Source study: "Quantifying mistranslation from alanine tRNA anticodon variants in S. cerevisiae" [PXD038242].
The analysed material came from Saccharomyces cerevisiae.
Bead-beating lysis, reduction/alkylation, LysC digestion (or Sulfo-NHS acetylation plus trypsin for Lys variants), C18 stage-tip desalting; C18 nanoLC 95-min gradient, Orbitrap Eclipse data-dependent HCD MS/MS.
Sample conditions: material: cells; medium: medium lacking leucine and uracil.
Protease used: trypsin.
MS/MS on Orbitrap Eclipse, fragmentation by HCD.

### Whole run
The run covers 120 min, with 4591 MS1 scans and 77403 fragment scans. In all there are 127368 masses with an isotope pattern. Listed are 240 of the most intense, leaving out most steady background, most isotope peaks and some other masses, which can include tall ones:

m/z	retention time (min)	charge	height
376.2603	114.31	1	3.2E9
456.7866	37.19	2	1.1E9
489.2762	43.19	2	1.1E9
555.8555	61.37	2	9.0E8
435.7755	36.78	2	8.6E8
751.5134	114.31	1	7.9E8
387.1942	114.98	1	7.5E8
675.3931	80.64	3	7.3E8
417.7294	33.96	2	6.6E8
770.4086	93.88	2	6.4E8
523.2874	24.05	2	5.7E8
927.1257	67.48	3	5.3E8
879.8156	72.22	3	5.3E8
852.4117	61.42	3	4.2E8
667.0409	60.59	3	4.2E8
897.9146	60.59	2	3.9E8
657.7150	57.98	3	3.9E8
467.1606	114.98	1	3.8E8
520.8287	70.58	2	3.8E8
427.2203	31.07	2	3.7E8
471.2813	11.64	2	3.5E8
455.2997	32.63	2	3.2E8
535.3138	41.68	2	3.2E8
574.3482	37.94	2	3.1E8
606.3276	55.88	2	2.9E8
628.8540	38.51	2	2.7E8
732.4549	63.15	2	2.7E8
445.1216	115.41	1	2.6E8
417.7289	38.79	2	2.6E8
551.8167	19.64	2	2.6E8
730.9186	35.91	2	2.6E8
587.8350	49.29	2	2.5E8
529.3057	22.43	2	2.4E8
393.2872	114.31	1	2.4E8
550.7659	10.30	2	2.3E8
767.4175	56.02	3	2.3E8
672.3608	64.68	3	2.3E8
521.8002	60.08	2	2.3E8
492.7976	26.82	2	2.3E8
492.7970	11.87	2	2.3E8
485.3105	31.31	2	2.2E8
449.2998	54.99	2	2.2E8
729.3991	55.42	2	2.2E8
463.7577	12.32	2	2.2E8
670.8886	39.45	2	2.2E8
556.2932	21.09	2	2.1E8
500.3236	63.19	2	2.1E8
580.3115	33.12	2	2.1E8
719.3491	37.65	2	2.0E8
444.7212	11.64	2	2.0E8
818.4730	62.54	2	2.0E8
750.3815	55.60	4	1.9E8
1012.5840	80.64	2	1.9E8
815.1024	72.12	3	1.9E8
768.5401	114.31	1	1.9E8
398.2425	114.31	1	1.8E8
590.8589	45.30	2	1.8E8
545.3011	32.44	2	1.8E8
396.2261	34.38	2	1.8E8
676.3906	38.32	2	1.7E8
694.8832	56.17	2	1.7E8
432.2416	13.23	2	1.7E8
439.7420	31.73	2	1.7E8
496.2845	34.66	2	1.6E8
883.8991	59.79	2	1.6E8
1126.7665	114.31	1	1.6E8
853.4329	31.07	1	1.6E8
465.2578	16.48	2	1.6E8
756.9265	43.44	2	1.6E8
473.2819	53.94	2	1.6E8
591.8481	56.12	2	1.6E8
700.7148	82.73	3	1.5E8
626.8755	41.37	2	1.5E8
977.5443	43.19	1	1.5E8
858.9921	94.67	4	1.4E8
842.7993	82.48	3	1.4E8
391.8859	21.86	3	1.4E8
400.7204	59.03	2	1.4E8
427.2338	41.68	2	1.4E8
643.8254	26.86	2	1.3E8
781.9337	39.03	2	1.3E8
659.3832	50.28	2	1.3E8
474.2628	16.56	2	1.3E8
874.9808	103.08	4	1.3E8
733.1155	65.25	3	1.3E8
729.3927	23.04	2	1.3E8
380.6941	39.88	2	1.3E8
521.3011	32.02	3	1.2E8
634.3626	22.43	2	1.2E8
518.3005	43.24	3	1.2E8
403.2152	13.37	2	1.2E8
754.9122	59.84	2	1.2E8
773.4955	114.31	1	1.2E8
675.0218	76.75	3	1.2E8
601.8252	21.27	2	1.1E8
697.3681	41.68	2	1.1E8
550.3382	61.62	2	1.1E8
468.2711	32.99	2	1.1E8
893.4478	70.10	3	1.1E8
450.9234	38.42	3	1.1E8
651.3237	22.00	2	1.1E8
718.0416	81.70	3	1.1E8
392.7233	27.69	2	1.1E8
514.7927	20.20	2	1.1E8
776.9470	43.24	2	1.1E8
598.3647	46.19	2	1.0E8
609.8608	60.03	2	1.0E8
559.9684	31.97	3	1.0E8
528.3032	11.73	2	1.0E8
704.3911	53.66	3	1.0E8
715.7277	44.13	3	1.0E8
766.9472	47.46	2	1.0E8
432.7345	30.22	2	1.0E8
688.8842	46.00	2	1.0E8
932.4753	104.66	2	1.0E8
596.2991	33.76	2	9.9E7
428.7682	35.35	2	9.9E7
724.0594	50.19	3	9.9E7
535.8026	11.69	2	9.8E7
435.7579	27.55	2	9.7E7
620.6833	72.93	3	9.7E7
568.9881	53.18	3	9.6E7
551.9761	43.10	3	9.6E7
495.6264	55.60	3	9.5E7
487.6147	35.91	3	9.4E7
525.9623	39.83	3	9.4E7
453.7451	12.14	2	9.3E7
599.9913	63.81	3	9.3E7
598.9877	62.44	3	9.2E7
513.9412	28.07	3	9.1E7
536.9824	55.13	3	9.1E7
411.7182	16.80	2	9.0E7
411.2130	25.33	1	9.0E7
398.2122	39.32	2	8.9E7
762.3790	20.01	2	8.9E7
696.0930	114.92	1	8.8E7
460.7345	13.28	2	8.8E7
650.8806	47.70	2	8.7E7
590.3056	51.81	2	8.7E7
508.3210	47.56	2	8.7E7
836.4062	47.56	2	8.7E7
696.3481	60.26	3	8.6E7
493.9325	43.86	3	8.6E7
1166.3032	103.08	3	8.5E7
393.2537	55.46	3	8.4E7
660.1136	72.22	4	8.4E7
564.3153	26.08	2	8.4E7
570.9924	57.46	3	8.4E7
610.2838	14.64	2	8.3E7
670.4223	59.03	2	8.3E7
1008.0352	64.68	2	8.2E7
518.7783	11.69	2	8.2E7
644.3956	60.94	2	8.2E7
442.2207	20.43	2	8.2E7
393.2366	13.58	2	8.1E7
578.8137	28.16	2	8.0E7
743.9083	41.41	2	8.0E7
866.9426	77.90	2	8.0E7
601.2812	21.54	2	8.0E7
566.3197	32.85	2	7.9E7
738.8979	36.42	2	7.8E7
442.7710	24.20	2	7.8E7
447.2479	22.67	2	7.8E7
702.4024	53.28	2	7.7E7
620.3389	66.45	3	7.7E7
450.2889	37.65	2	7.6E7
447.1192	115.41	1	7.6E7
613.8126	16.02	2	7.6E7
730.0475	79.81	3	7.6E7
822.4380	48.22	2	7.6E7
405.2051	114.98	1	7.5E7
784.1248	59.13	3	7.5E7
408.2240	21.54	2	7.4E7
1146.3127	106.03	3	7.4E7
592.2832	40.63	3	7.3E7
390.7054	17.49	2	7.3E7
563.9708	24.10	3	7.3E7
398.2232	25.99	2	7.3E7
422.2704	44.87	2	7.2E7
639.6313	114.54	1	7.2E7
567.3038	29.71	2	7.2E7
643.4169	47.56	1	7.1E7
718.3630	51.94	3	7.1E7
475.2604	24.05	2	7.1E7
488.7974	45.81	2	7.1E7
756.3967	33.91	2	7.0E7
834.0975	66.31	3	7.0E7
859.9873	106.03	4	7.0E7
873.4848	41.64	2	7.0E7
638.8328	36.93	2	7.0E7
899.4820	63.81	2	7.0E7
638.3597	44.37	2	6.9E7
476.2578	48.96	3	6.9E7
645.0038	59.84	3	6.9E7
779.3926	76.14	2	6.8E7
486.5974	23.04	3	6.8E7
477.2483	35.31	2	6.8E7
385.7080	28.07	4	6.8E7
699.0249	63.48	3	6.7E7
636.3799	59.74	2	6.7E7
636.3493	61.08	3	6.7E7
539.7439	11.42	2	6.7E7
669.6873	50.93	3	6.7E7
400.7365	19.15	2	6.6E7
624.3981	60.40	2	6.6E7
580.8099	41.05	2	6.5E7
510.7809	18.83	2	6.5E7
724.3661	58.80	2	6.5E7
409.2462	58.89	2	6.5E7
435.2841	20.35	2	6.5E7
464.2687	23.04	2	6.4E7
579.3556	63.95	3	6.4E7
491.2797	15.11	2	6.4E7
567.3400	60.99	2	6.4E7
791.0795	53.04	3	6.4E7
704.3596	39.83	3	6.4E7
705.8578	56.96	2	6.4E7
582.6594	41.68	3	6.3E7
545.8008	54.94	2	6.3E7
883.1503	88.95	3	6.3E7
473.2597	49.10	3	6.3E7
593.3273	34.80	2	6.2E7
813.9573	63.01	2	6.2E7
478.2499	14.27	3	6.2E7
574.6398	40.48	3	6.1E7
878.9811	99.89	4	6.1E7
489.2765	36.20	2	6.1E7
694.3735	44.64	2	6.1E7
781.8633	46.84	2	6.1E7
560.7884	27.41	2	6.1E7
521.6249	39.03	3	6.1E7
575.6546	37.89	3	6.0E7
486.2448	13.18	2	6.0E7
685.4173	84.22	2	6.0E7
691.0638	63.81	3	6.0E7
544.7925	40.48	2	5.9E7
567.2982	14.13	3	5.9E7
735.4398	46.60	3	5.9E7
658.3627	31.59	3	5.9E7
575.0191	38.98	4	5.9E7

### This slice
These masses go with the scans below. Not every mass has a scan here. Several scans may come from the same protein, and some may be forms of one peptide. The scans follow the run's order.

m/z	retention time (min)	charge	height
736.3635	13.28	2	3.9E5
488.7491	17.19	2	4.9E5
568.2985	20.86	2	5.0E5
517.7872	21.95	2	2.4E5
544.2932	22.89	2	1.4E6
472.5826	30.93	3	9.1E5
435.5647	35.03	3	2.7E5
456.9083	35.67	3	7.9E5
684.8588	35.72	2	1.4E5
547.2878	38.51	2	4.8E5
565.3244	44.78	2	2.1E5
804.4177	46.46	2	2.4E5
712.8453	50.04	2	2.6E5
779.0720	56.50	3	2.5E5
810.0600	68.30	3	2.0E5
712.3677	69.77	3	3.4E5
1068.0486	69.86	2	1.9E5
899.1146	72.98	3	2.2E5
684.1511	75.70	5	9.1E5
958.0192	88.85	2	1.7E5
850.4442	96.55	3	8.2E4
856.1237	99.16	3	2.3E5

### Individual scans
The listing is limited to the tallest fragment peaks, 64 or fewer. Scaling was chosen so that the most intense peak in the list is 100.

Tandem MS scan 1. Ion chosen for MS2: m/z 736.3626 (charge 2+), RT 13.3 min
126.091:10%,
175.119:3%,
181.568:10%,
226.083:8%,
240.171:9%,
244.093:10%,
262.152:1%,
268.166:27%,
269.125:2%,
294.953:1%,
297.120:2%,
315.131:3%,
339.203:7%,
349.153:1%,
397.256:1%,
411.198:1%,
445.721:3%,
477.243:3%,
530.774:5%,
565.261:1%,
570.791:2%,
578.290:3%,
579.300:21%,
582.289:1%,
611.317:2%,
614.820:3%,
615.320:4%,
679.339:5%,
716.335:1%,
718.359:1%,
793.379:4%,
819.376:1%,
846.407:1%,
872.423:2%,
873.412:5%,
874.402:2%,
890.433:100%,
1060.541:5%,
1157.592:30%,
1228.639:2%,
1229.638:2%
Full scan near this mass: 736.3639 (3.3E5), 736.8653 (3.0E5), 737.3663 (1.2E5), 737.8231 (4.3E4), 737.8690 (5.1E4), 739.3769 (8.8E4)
Possible sequences:
  ENAPK[+42.0106]PNTTSQSR 0.99
From: Serine/threonine protein kinase KIN1 (KIN1, P13185)
Assignments:
- y1, 175.12
- y2, 262.15
- y4, 477.24
- y5, 578.29
- y8, 890.43
- y8++, 445.72
- y9, 1060.54
- y9++, 530.77
- y10, 1157.59
- y10++, 579.30
- y11, 1228.64
- y11++, 614.82
- b2, 244.09
- b3, 315.13
- b5, 582.29
- b6, 679.34
- b7, 793.38
- y8-H2O, 872.42
- y8-NH3, 873.41
- y10-NH3++, 570.79
- b2-H2O, 226.08
- b3-H2O, 297.12
- b5-NH3, 565.26
- int. PK[+42.0106]-CO, 240.17
- int. PK[+42.0106], 268.17
- int. APK[+42.0106], 339.20
- imm(K(ac)-NH3), 126.09
- y11++ isotope, 615.32
- y11 isotope, 1229.64

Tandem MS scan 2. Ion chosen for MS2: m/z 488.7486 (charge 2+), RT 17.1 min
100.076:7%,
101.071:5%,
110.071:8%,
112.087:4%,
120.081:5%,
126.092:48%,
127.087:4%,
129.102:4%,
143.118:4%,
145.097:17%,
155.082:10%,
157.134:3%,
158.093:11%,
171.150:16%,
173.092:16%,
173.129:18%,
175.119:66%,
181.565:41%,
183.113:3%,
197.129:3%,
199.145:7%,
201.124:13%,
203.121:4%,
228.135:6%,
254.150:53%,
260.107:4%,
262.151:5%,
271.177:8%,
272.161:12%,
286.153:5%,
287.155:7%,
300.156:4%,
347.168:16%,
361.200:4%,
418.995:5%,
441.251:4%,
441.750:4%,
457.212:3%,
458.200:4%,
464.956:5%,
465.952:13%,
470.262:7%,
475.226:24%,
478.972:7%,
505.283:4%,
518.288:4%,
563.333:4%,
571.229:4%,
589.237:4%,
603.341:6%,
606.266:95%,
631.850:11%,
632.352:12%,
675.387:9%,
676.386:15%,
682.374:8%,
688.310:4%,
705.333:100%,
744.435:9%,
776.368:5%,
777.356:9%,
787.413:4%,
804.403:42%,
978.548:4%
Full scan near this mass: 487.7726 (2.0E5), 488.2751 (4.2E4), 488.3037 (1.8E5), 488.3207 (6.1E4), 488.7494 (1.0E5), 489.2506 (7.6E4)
Possible sequences:
  ATVVMQGDR 0.99
From: Mitochondrial-processing peptidase subunit alpha (MAS2, P11914)
Assignments:
- y1, 175.12
- y3, 347.17
- y4, 475.23
- y5, 606.27
- y6, 705.33
- y7, 804.40
- b2, 173.09
- b3, 272.16
- y1-NH3, 158.09
- y4-H2O, 457.21
- y4-NH3, 458.20
- y5-NH3, 589.24
- y6-NH3, 688.31
- b2-H2O, 155.08
- b3-H2O, 254.15
- a2, 145.10
- int. VV-CO, 171.15
- int. TV-CO, 173.13
- int. TV-H2O, 183.11
- int. VV, 199.15
- int. TV, 201.12
- int. MQ, 260.11
- imm(Q), 101.07
- imm(R-NH3), 112.09

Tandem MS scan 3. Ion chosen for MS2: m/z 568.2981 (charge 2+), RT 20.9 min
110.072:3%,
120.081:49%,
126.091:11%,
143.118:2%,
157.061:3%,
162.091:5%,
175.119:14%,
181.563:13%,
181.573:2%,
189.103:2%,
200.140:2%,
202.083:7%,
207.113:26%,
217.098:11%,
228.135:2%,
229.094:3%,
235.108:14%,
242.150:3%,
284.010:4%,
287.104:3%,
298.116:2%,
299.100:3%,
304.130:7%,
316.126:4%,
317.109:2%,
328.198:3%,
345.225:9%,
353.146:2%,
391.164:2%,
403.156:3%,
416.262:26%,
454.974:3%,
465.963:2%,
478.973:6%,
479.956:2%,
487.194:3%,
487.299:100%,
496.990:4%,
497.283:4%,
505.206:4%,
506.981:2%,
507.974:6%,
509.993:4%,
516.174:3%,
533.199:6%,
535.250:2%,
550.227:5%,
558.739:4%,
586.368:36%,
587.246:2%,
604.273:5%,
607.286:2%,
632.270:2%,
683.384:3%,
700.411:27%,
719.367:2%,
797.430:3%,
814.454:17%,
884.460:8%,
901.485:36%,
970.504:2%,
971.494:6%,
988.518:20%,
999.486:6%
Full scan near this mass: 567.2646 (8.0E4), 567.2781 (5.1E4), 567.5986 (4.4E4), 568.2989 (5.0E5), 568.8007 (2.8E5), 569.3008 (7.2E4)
Possible sequences:
  FSSNNVAAK[+42.0106]R 0.99
From: Serine/threonine protein kinase KIN1 (KIN1, P13185)
Assignments:
- y1, 175.12
- y2, 345.23
- y3, 416.26
- y4, 487.30
- y5, 586.37
- y6, 700.41
- y7, 814.45
- y8, 901.49
- y9, 988.52
- b2, 235.11
- b5, 550.23
- y2-NH3, 328.20
- y6-NH3, 683.38
- y7-NH3, 797.43
- y8-NH3, 884.46
- y9-H2O, 970.50
- y9-NH3, 971.49
- b2-H2O, 217.10
- b3-H2O, 304.13
- b5-NH3, 533.20
- b6-NH3, 632.27
- a2, 207.11
- int. SN, 202.08
- int. NN, 229.09
- int. AK[+42.0106], 242.15
- int. SNN-H2O, 298.12
- int. SNN, 316.13
- int. SSNN, 403.16
- imm(F), 120.08
- imm(K(ac)-NH3), 126.09
- imm(K(ac)), 143.12

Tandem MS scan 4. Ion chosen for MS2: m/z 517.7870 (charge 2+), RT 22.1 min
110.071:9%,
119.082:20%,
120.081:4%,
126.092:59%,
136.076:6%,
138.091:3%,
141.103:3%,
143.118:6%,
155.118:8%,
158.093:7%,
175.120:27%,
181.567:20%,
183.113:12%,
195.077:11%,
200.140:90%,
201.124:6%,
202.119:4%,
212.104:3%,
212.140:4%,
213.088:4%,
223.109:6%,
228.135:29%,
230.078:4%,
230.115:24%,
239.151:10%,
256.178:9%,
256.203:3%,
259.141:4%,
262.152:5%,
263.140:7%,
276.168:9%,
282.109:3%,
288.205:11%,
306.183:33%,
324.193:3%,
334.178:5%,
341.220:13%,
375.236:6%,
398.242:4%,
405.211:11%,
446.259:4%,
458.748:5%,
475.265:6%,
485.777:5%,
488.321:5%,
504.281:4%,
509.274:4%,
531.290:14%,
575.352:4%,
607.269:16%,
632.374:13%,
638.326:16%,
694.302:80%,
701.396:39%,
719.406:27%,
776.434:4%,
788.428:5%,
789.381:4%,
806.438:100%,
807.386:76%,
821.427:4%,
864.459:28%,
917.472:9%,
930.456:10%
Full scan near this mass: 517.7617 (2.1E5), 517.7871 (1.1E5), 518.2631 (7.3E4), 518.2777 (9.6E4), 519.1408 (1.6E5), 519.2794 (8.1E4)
Possible sequences:
  K[+42.0106]YK[+42.0106]NEIR 0.90
From: Uncharacterized oxidoreductase TDA5 (TDA5, Q06417)
Assignments:
- y1, 175.12
- y2, 288.21
- y4, 531.29
- y5, 701.40
- y6, 864.46
- b2, 334.18
- b3, 504.28
- y1-NH3, 158.09
- a1, 143.12
- a2, 306.18
- p-NH3++, 509.27
- imm(K(ac)-NH3), 126.09
- imm(Y), 136.08

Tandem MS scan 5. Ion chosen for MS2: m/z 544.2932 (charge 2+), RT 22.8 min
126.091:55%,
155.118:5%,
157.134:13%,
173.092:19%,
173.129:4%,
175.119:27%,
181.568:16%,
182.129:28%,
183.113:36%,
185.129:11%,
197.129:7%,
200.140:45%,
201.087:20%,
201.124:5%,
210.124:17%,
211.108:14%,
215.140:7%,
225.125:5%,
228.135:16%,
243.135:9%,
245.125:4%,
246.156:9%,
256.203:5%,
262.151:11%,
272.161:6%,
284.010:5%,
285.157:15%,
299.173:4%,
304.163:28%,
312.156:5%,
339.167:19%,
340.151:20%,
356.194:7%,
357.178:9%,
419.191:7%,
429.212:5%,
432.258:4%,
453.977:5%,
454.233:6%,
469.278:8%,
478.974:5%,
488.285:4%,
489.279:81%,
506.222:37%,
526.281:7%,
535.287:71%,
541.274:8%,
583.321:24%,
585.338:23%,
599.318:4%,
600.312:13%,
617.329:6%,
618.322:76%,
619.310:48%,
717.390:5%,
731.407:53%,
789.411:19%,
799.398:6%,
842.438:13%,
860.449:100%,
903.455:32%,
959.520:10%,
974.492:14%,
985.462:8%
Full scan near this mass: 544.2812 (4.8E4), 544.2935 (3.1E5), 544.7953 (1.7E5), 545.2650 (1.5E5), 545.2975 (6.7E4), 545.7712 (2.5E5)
Possible sequences:
  QVELEGK[+42.0106]SR 0.99
From: Serine/threonine protein kinase KIN1 (KIN1, P13185)
Assignments:
- y1, 175.12
- y2, 262.15
- y3, 432.26
- y4, 489.28
- y5, 618.32
- y6, 731.41
- y7, 860.45
- y8, 959.52
- b2, 228.14
- b3, 357.18
- y2-NH3, 245.13
- y5-H2O, 600.31
- y7-H2O, 842.44
- b2-H2O, 210.12
- b2-NH3, 211.11
- b3-H2O, 339.17
- b3-NH3, 340.15
- a2, 200.14
- p-H2O++, 535.29
- int. EL-CO, 215.14
- int. EL-H2O, 225.13
- int. EL, 243.14
- imm(K(ac)-NH3), 126.09

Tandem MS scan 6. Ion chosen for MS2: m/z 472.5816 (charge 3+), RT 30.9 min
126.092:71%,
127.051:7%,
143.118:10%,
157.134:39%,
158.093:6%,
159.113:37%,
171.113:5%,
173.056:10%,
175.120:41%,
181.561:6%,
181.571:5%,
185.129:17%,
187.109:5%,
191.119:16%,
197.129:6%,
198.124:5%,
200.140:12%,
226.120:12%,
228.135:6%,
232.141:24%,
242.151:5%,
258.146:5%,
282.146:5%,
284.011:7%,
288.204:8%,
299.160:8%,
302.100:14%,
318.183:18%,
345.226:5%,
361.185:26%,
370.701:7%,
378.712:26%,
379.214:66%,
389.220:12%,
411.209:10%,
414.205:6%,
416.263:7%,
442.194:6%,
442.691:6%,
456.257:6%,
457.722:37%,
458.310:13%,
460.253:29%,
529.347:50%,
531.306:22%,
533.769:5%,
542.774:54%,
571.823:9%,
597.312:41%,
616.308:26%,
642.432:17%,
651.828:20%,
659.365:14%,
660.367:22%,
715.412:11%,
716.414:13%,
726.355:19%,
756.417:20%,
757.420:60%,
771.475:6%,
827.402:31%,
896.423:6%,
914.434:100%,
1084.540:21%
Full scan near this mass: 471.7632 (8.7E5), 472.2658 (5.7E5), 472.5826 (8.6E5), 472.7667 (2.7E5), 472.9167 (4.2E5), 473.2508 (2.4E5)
Possible sequences:
  LAFK[+42.0106]STEHVEGR 0.99
From: Mitochondrial-processing peptidase subunit alpha (MAS2, P11914)
Assignments:
- y1, 175.12
- y2, 232.14
- y3, 361.19
- y4, 460.25
- y5, 597.31
- y5++, 299.16
- y6, 726.36
- y7, 827.40
- y7++, 414.21
- y8, 914.43
- y8++, 457.72
- y9, 1084.54
- y9++, 542.77
- y10++, 616.31
- y10+++, 411.21
- y11++, 651.83
- b2, 185.13
- y1-NH3, 158.09
- y8-H2O, 896.42
- y9-H2O++, 533.77
- a2, 157.13
- int. K[+42.0106]S, 258.15
- int. FK[+42.0106], 318.18
- int. AFK[+42.0106], 389.22
- imm(K(ac)-NH3), 126.09
- imm(K(ac)), 143.12

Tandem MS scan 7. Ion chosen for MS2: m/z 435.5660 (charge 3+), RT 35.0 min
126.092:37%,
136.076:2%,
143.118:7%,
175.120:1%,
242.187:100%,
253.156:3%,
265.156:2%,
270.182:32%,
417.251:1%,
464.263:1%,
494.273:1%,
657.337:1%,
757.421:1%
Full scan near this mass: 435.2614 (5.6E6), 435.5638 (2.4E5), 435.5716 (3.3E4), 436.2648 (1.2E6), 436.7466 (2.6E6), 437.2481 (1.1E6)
Possible sequences:
  IHVNPSYYGVR 0.85
From: Pre-mRNA-splicing helicase BRR2 (BRR2, P32639)
Assignments:
- y1, 175.12
- y4, 494.27
- y5, 657.34
- b4, 464.26
- imm(Y), 136.08

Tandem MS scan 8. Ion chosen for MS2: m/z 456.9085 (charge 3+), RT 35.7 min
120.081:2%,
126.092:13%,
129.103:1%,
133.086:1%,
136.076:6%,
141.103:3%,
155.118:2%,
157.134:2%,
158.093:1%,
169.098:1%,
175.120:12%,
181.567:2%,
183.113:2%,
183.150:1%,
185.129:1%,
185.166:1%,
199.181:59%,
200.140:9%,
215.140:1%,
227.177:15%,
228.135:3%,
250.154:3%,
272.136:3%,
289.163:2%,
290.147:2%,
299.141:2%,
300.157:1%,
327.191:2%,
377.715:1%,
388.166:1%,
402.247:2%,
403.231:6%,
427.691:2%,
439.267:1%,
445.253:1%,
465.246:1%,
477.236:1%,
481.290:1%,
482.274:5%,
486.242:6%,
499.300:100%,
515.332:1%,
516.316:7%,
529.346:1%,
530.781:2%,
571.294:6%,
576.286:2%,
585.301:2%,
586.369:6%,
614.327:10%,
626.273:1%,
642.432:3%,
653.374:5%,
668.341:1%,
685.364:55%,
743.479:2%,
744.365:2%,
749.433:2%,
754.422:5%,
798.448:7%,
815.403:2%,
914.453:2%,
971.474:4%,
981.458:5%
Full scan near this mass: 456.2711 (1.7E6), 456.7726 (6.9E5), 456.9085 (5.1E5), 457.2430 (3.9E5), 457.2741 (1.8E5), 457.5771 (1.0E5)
Possible sequences:
  NLK[+42.0106]GC[+57.0215]THILDR 0.99
From: Mitochondrial-processing peptidase subunit alpha (MAS2, P11914)
Assignments:
- y1, 175.12
- y2, 290.15
- y3, 403.23
- y4, 516.32
- y5, 653.37
- y5++, 327.19
- y6, 754.42
- y6++, 377.72
- y7, 914.45
- y8, 971.47
- y8++, 486.24
- y9++, 571.29
- b2, 228.14
- y1-NH3, 158.09
- y2-H2O, 272.14
- y8-H2O++, 477.24
- a2, 200.14
- imm(K(ac)-NH3), 126.09
Probable second peptide in the scan: LIADPINR [z=2] - b2 227.18, y2 289.16, y3 402.25, y4 499.30, y5 614.33, y6 685.36, y7 798.45

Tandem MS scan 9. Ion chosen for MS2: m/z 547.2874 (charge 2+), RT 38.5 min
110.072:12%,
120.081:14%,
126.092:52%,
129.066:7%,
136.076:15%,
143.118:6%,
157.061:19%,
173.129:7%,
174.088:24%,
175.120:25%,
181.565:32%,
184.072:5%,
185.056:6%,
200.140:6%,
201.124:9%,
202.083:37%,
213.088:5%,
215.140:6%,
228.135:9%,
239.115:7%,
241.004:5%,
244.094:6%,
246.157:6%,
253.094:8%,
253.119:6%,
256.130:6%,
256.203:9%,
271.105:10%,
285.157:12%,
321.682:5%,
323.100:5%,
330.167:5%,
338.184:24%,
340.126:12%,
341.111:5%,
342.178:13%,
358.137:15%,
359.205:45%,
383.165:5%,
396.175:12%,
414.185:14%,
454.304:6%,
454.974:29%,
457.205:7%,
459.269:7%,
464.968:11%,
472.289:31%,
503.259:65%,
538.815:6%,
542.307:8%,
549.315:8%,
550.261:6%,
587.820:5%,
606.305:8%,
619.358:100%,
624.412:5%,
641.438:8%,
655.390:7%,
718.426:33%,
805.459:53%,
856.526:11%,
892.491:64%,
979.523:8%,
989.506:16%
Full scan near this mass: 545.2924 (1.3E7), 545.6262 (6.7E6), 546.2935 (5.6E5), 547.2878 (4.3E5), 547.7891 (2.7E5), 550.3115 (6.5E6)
Possible sequences:
  NSSSVFLPSR 0.99
From: Pre-mRNA-splicing helicase BRR2 (BRR2, P32639)
Assignments:
- y1, 175.12
- y3, 359.21
- y4, 472.29
- y5, 619.36
- y6, 718.43
- y7, 805.46
- y8, 892.49
- y9, 979.52
- b2, 202.08
- y3-NH3, 342.18
- b2-H2O, 184.07
- b2-NH3, 185.06
- b3-H2O, 271.11
- b4-H2O, 358.14
- b5-H2O, 457.21
- a2, 174.09
- imm(F), 120.08

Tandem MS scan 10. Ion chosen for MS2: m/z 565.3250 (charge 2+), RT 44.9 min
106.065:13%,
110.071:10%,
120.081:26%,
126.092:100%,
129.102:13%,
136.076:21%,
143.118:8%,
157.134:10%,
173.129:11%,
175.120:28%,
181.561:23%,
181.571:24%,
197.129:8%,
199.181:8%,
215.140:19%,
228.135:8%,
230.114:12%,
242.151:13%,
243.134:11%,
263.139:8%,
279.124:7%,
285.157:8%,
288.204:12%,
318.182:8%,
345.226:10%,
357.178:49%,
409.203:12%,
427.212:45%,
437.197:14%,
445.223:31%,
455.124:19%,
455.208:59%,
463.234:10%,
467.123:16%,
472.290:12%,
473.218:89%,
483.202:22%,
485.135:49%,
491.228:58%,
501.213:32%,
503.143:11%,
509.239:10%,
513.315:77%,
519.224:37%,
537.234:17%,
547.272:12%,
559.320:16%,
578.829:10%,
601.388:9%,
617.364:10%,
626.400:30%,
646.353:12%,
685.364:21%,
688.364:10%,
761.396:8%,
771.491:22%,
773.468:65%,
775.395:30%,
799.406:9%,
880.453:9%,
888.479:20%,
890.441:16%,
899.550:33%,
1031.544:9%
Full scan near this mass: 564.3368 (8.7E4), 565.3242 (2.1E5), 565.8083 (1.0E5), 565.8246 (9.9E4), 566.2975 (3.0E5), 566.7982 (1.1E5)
Possible sequences:
  DAK[+42.0106]FIPK[+42.0106]AR 0.90
From: Uncharacterized mitochondrial outer membrane protein YDR381C-A (YDR381C-A, Q3E6R5)
Assignments:
- y1, 175.12
- y4, 513.32
- y5, 626.40
- y6, 773.47
- y7++, 472.29
- b3, 357.18
- imm(F), 120.08
- imm(K(ac)-NH3), 126.09
- imm(K(ac)), 143.12

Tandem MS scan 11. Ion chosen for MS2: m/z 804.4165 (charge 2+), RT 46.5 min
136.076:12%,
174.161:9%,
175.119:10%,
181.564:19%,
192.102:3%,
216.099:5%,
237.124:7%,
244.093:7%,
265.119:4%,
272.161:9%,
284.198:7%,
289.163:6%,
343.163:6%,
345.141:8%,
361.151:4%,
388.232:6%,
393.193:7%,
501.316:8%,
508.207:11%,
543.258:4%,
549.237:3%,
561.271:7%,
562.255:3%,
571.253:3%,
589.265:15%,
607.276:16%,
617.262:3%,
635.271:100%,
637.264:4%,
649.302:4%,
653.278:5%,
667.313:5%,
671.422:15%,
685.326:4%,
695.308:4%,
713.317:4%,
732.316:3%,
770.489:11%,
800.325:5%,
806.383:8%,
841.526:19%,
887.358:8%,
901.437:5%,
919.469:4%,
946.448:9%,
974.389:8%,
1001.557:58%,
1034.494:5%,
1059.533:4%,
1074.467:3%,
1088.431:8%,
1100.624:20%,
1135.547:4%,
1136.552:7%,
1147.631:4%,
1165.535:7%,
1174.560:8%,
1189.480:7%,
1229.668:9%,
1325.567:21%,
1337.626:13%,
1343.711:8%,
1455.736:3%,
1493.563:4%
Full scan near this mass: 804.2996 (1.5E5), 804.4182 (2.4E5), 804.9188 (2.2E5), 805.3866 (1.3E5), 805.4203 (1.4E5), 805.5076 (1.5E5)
Possible sequences:
  YTNEVC[+57.0215]AVK[+42.0106]IVNR 0.99
From: Serine/threonine protein kinase KIN1 (KIN1, P13185)
Assignments:
- y1, 175.12
- y2, 289.16
- y3, 388.23
- y4, 501.32
- y5, 671.42
- y6, 770.49
- y7, 841.53
- y8, 1001.56
- y9, 1100.62
- y10, 1229.67
- y11, 1343.71
- b2, 265.12
- b4, 508.21
- b5, 607.28
- b3-H2O, 361.15
- b5-H2O, 589.27
- a2, 237.12
- int. NEV, 343.16
- int. TNE, 345.14
- imm(Y), 136.08

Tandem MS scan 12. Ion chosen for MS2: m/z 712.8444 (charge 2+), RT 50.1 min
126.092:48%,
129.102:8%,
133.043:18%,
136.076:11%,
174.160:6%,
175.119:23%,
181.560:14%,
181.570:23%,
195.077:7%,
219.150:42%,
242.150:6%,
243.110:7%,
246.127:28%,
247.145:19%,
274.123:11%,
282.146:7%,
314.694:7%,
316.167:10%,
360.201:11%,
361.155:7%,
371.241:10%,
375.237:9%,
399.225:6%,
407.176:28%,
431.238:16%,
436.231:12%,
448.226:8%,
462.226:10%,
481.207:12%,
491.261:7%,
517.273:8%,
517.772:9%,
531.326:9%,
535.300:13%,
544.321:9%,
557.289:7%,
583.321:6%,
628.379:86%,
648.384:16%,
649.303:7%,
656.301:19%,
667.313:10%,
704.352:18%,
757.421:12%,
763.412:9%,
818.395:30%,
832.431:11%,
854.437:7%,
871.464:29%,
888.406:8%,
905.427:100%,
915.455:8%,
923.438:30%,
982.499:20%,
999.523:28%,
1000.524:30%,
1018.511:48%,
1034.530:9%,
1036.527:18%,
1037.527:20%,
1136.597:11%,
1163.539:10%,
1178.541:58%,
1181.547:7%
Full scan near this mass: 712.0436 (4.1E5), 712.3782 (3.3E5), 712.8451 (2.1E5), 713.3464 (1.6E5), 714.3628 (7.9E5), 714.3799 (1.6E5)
Possible sequences:
  FVC[+57.0215]LSNC[+57.0215]LANAR 0.99
From: Pre-mRNA-splicing helicase BRR2 (BRR2, P32639)
Assignments:
- y1, 175.12
- y3, 360.20
- y4, 431.24
- y5, 544.32
- y6, 704.35
- y7, 818.40
- y8, 905.43
- y9, 1018.51
- y10, 1178.54
- b2, 247.15
- b3, 407.18
- y8-NH3, 888.41
- a2, 219.15
- int. C[+57.0215]LS, 361.16
- imm(C(cam)), 133.04

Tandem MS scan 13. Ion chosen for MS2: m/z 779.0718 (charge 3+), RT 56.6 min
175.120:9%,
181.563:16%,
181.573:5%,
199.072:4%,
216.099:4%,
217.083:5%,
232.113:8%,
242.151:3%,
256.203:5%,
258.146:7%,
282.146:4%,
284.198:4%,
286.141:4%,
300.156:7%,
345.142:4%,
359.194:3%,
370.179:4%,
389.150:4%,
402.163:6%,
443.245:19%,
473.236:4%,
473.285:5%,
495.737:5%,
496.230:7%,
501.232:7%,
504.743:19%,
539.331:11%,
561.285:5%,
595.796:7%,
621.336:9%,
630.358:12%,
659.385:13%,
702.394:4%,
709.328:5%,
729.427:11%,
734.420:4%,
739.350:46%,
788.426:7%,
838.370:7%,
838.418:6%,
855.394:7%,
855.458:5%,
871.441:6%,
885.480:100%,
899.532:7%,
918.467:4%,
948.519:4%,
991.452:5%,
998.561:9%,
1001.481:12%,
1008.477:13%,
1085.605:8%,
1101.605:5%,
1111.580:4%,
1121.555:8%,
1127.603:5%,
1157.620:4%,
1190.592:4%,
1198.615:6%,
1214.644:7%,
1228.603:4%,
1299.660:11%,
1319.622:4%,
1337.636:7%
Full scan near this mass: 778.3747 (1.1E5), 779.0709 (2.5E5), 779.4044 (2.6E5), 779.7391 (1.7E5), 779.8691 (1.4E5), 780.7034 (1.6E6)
Possible sequences:
  QSHENIEK[+42.0106]LSEIPESVK[+42.0106]QR 0.90
From: Serine/threonine protein kinase KIN1 (KIN1, P13185)
Assignments:
- y1, 175.12
- y3, 473.29
- y5, 659.39
- y6, 788.43
- y7, 885.48
- y7++, 443.25
- y8, 998.56
- y9, 1127.60
- y10, 1214.64
- b2, 216.10
- b6, 709.33
- b7, 838.37
- b8, 1008.48
- b8++, 504.74
- b9, 1121.56
- b9++, 561.29
- b11, 1337.64
- b2-NH3, 199.07
- b8-NH3, 991.45
- b8-H2O++, 495.74
- b8-NH3++, 496.23
- b10-H2O, 1190.59
- b10-H2O++, 595.80
- b11-H2O, 1319.62
- int. SE, 217.08
- int. K[+42.0106]L-CO, 256.20
- int. EK[+42.0106]-H2O, 282.15
- int. K[+42.0106]L, 284.20
- int. EK[+42.0106], 300.16

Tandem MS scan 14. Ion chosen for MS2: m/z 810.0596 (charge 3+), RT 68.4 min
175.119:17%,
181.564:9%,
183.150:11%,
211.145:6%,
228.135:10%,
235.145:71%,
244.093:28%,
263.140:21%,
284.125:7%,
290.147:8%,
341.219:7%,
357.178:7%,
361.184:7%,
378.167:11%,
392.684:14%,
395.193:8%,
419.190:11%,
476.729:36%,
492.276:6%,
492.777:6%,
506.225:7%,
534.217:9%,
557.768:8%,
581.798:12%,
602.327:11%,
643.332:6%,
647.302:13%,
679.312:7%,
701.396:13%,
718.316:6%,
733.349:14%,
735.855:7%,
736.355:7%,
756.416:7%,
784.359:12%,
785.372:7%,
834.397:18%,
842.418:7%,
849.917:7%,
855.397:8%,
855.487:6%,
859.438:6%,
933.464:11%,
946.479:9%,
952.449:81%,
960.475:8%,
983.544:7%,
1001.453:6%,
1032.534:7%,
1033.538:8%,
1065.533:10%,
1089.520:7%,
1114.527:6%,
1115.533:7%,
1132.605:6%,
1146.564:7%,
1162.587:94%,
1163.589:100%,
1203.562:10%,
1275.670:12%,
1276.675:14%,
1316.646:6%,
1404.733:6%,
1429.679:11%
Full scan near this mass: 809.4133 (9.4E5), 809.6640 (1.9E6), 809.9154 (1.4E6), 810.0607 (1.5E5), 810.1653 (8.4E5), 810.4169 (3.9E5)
Possible sequences:
  GGNK[+42.0106]GDFPALPADAENMVEK[+42.0106]QR 0.35
From: Serine/threonine protein kinase KIN1 (KIN1, P13185), if the peptide is right
Assignments:
- y1, 175.12
- y4, 602.33
- y5, 701.40
- y7, 946.48
- y9, 1146.56
- y12, 1429.68
- b7, 718.32

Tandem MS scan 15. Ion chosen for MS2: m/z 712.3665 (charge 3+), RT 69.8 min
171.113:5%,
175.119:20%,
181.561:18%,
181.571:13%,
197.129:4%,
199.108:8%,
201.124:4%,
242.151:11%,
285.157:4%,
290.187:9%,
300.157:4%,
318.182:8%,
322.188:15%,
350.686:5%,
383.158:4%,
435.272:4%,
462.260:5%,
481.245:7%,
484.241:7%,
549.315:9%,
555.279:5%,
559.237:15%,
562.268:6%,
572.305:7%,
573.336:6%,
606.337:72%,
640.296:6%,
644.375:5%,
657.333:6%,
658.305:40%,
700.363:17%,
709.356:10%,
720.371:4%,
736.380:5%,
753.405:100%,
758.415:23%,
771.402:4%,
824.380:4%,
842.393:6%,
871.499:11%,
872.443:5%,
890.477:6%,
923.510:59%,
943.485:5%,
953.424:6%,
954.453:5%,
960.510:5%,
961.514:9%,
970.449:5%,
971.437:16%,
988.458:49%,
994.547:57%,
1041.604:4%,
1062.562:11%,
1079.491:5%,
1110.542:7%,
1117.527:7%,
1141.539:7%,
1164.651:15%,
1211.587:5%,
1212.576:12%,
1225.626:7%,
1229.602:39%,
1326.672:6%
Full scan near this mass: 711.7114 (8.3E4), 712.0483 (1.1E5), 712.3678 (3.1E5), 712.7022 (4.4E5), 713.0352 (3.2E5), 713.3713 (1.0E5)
Possible sequences:
  VPSTTGDPSEK[+42.0106]AK[+42.0106]FGNIFR 0.90
From: Serine/threonine protein kinase KIN1 (KIN1, P13185)
Assignments:
- y1, 175.12
- y2, 322.19
- y3, 435.27
- y4, 549.32
- y5, 606.34
- y6, 753.41
- y7, 923.51
- y7++, 462.26
- y8, 994.55
- y9, 1164.65
- b2, 197.13
- b7, 658.31
- b9, 842.39
- b10, 971.44
- b11, 1141.54
- b12, 1212.58
- y6-NH3, 736.38
- b7-H2O, 640.30
- b9-H2O, 824.38
- b10-H2O, 953.42
- b11-H2O++, 562.27
- int. K[+42.0106]A, 242.15
- int. GNI, 285.16
- int. K[+42.0106]F-CO, 290.19
- int. EK[+42.0106], 300.16
- int. K[+42.0106]F, 318.18
- int. PSEK[+42.0106], 484.24
- int. PSEK[+42.0106]A, 555.28
- int. PSTTGD, 559.24

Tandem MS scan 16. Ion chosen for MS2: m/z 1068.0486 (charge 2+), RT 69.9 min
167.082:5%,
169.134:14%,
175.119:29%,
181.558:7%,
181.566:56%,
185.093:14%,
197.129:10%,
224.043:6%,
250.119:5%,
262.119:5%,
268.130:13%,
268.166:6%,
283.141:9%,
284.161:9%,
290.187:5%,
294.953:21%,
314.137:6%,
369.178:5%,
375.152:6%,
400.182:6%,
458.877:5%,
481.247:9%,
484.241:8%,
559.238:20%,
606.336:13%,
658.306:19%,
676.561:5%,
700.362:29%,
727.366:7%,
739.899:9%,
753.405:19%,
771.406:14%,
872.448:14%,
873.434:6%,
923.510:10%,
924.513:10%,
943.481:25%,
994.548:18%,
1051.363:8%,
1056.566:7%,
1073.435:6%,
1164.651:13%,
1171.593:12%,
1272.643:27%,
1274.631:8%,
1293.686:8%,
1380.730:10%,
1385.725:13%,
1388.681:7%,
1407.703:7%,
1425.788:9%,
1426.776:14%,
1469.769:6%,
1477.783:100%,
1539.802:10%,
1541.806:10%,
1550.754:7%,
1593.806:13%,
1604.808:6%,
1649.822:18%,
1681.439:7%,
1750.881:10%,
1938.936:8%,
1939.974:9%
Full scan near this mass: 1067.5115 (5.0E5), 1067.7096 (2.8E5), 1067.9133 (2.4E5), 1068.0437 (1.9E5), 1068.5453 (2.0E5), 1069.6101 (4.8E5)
Same neutral mass as scan 15, in a different charge state and at about the same time. Shared peaks include scan 15's b2, b7, y1, y5, y6, y7, y8 and y9.
Possible sequences:
  VPSTTGDPSEK[+42.0106]AK[+42.0106]FGNIFR 0.90
From: Serine/threonine protein kinase KIN1 (KIN1, P13185)
Assignments:
- y1, 175.12
- y5, 606.34
- y6, 753.41
- y7, 923.51
- y8, 994.55
- y9, 1164.65
- y10, 1293.69
- y11, 1380.73
- y12, 1477.78
- y14, 1649.82
- y15, 1750.88
- b2, 197.13
- b3, 284.16
- b7, 658.31
- a2, 169.13
- int. PSE, 314.14
- int. TTGD, 375.15
- int. PSEK[+42.0106], 484.24
- int. PSTTGD, 559.24
- y7 isotope, 924.51

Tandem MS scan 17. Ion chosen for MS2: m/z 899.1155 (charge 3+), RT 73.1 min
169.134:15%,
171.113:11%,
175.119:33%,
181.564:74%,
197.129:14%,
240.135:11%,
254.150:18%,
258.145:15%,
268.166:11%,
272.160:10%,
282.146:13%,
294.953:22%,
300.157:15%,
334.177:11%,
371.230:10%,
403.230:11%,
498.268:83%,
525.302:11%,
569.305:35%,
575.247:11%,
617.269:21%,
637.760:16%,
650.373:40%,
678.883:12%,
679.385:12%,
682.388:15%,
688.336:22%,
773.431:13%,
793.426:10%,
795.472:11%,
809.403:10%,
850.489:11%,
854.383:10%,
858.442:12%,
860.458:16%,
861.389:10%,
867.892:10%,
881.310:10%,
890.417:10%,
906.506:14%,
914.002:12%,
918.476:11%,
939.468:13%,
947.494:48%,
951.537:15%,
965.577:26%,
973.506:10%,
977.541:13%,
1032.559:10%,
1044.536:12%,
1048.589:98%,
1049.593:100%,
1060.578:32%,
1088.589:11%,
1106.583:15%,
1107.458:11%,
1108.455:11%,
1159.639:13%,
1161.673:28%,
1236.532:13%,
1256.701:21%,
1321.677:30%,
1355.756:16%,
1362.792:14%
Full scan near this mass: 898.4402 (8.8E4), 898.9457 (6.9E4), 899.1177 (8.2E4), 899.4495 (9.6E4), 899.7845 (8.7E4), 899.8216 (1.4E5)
Possible sequences:
  K[+42.0106]SPDPIEGEQNDSPVLSSWEK[+42.0106]IR 0.40
From: PUP1 protein homolog (YIL077C, P40508), if the peptide is right
Assignments:
- y1, 175.12
- y5, 773.43
- y6, 860.46
- y7, 947.49
- y8, 1060.58
- y9, 1159.64
- y10, 1256.70
- b2, 258.15
- b7, 809.40
- b2-H2O, 240.14

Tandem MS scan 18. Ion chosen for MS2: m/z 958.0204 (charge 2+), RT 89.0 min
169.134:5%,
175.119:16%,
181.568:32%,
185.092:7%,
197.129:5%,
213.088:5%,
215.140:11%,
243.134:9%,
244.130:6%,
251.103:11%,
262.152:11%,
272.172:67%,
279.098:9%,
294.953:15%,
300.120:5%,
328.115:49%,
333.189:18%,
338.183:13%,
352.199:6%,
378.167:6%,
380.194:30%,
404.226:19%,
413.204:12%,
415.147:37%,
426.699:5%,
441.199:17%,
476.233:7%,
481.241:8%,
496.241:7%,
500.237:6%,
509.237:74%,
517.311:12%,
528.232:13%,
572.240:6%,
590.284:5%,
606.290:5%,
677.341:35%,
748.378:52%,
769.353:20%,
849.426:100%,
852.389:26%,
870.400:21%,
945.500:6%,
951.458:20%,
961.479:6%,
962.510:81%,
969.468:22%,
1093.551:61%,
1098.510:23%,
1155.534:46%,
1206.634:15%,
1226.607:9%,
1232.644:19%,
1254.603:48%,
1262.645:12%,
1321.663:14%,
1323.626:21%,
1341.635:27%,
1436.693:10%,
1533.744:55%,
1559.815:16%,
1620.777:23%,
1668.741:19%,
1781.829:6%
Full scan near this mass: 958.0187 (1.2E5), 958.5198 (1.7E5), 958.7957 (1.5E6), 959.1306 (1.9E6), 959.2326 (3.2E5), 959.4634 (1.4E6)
Possible sequences:
  ELIPSISK[+42.0106]YYLLDYR 0.30
From: Mitochondrial-processing peptidase subunit alpha (MAS2, P11914), if the peptide is right
Assignments:
- y1, 175.12
- y2, 338.18
- y9, 1262.65
- y12, 1559.82
- b2, 243.13
- a2, 215.14

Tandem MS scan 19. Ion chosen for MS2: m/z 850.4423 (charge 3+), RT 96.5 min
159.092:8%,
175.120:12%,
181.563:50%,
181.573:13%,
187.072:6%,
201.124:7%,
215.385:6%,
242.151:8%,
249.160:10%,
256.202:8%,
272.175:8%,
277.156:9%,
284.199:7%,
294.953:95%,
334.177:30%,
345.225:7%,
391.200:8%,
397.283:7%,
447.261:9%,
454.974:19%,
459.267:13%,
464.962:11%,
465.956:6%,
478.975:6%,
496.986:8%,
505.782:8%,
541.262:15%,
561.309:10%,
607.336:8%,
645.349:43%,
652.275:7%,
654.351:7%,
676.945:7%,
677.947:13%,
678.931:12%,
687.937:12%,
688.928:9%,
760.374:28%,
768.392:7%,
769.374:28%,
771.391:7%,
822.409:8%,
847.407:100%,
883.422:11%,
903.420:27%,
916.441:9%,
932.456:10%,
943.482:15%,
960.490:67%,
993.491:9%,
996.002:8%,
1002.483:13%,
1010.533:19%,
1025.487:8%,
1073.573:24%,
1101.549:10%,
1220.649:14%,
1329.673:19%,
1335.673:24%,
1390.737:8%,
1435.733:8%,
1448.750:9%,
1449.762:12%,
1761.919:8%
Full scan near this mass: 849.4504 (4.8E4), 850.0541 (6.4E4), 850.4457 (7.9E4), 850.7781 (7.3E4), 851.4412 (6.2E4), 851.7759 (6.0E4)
Possible sequences:
  AVYINPSGEK[+42.0106]IDFLLSDWNK[+42.0106]R 0.90
From: Pre-mRNA-splicing helicase BRR2 (BRR2, P32639)
Assignments:
- y1, 175.12
- y2, 345.23
- y3, 459.27
- y4, 645.35
- y5, 760.37
- y6, 847.41
- y7, 960.49
- y8, 1073.57
- y9, 1220.65
- y10, 1335.67
- y11, 1448.75
- b3, 334.18
- b4, 447.26
- b5, 561.31
- b10, 1101.55
- b12, 1329.67
- int. GE, 187.07
- int. LS, 201.12
- int. YI-CO, 249.16
- int. K[+42.0106]I-CO, 256.20
- int. YI, 277.16
- int. K[+42.0106]I, 284.20
- int. YIN, 391.20
- int. PSGEK[+42.0106], 541.26
- int. PSGEK[+42.0106]I, 654.35
- imm(W), 159.09
- y11 isotope, 1449.76

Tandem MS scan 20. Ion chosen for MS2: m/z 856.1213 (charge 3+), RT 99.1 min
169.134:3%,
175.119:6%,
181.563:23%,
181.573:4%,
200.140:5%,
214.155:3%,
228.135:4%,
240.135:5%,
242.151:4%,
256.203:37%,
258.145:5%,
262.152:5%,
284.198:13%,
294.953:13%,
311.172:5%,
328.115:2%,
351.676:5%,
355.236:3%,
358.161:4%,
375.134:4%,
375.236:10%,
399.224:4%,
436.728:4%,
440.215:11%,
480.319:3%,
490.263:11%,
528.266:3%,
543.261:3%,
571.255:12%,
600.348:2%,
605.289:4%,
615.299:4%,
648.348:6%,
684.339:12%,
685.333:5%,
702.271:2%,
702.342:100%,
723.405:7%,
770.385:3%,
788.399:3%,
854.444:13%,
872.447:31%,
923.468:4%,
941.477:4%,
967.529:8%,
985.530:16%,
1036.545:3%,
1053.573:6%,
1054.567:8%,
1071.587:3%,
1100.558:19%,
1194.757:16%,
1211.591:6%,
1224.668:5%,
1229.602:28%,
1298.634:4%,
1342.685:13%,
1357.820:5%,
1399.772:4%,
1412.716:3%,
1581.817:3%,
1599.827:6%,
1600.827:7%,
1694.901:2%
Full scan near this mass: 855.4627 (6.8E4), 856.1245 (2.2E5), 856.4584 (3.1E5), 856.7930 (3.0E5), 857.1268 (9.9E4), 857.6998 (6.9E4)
Possible sequences:
  K[+42.0106]IPVNEMISK[+42.0106]IEDLK[+42.0106]PDDISR 0.85
From: Mitochondrial-processing peptidase subunit alpha (MAS2, P11914)
Assignments:
- y1, 175.12
- y2, 262.15
- y3, 375.24
- y4, 490.26
- y5, 605.29
- y6, 702.34
- y6++, 351.68
- y7, 872.45
- y7++, 436.73
- y8, 985.53
- y9, 1100.56
- y10, 1229.60
- y10++, 615.30
- y11, 1342.69
- y13, 1599.83
- b2, 284.20
- b4, 480.32
- b6, 723.41
- b7, 854.44
- b8, 967.53
- b9, 1054.57
- b10, 1224.67
- b13, 1581.82
- b14, 1694.90
- y6-H2O, 684.34
- y10-H2O, 1211.59
- b9-H2O, 1036.55
- a2, 256.20
- int. SK[+42.0106]-H2O, 240.14
- int. SK[+42.0106], 258.15
- int. PVN, 311.17
- int. PDD, 328.12
- int. IED, 358.16
- int. NEM, 375.13
- int. DLK[+42.0106], 399.22
- int. PVNE, 440.22
- int. K[+42.0106]IED, 528.27
- int. PVNEM, 571.26
- y13 isotope, 1600.83

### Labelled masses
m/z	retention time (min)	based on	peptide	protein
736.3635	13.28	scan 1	ENAPK[+42.0106]PNTTSQSR	KIN1
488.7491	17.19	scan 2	ATVVMQGDR	MAS2
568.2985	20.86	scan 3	FSSNNVAAK[+42.0106]R	KIN1
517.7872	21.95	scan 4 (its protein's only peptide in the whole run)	K[+42.0106]YK[+42.0106]NEIR	TDA5 (rests on one peptide)
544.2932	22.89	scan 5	QVELEGK[+42.0106]SR	KIN1
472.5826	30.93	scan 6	LAFK[+42.0106]STEHVEGR	MAS2
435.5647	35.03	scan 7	IHVNPSYYGVR	BRR2
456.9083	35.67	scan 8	NLK[+42.0106]GC[+57.0215]THILDR	MAS2
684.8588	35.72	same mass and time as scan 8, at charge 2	NLK[+42.0106]GC[+57.0215]THILDR	MAS2
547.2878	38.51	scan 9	NSSSVFLPSR	BRR2
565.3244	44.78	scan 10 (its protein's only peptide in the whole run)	DAK[+42.0106]FIPK[+42.0106]AR	YDR381C-A (rests on one peptide)
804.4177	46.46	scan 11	YTNEVC[+57.0215]AVK[+42.0106]IVNR	KIN1
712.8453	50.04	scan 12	FVC[+57.0215]LSNC[+57.0215]LANAR	BRR2
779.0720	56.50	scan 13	QSHENIEK[+42.0106]LSEIPESVK[+42.0106]QR	KIN1
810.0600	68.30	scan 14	GGNK[+42.0106]GDFPALPADAENMVEK[+42.0106]QR (only a guess)	KIN1, if the peptide is right
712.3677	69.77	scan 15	VPSTTGDPSEK[+42.0106]AK[+42.0106]FGNIFR	KIN1
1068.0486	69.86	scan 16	VPSTTGDPSEK[+42.0106]AK[+42.0106]FGNIFR	KIN1
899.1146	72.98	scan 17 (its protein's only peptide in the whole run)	K[+42.0106]SPDPIEGEQNDSPVLSSWEK[+42.0106]IR (only a guess)	YIL077C, if the peptide is right (rests on one peptide)
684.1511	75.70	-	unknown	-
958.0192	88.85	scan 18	ELIPSISK[+42.0106]YYLLDYR (only a guess)	MAS2, if the peptide is right
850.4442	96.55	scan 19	AVYINPSGEK[+42.0106]IDFLLSDWNK[+42.0106]R	BRR2
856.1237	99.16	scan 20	K[+42.0106]IPVNEMISK[+42.0106]IEDLK[+42.0106]PDDISR	MAS2

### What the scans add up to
- Scans 1, 3, 5, 11, 13, 15 and 16: 6 peptides of Serine/threonine protein kinase KIN1 (KIN1, P13185). These scans cover residues 80-101, 141-153, 520-538, 625-643 and 936-945 of its 1064 residues. Scan 14 may belong here too.
- Scans 2, 6, 8 and 20: 4 peptides of Mitochondrial-processing peptidase subunit alpha (MAS2, P11914). These scans cover residues 56-78, 402-422 and 442-450 of its 482 residues. Scan 18 may belong here too.
- Scans 7, 9, 12 and 19: 4 peptides of Pre-mRNA-splicing helicase BRR2 (BRR2, P32639). These scans cover residues 1395-1415, 1508-1519, 1579-1588 and 1782-1792 of its 2163 residues.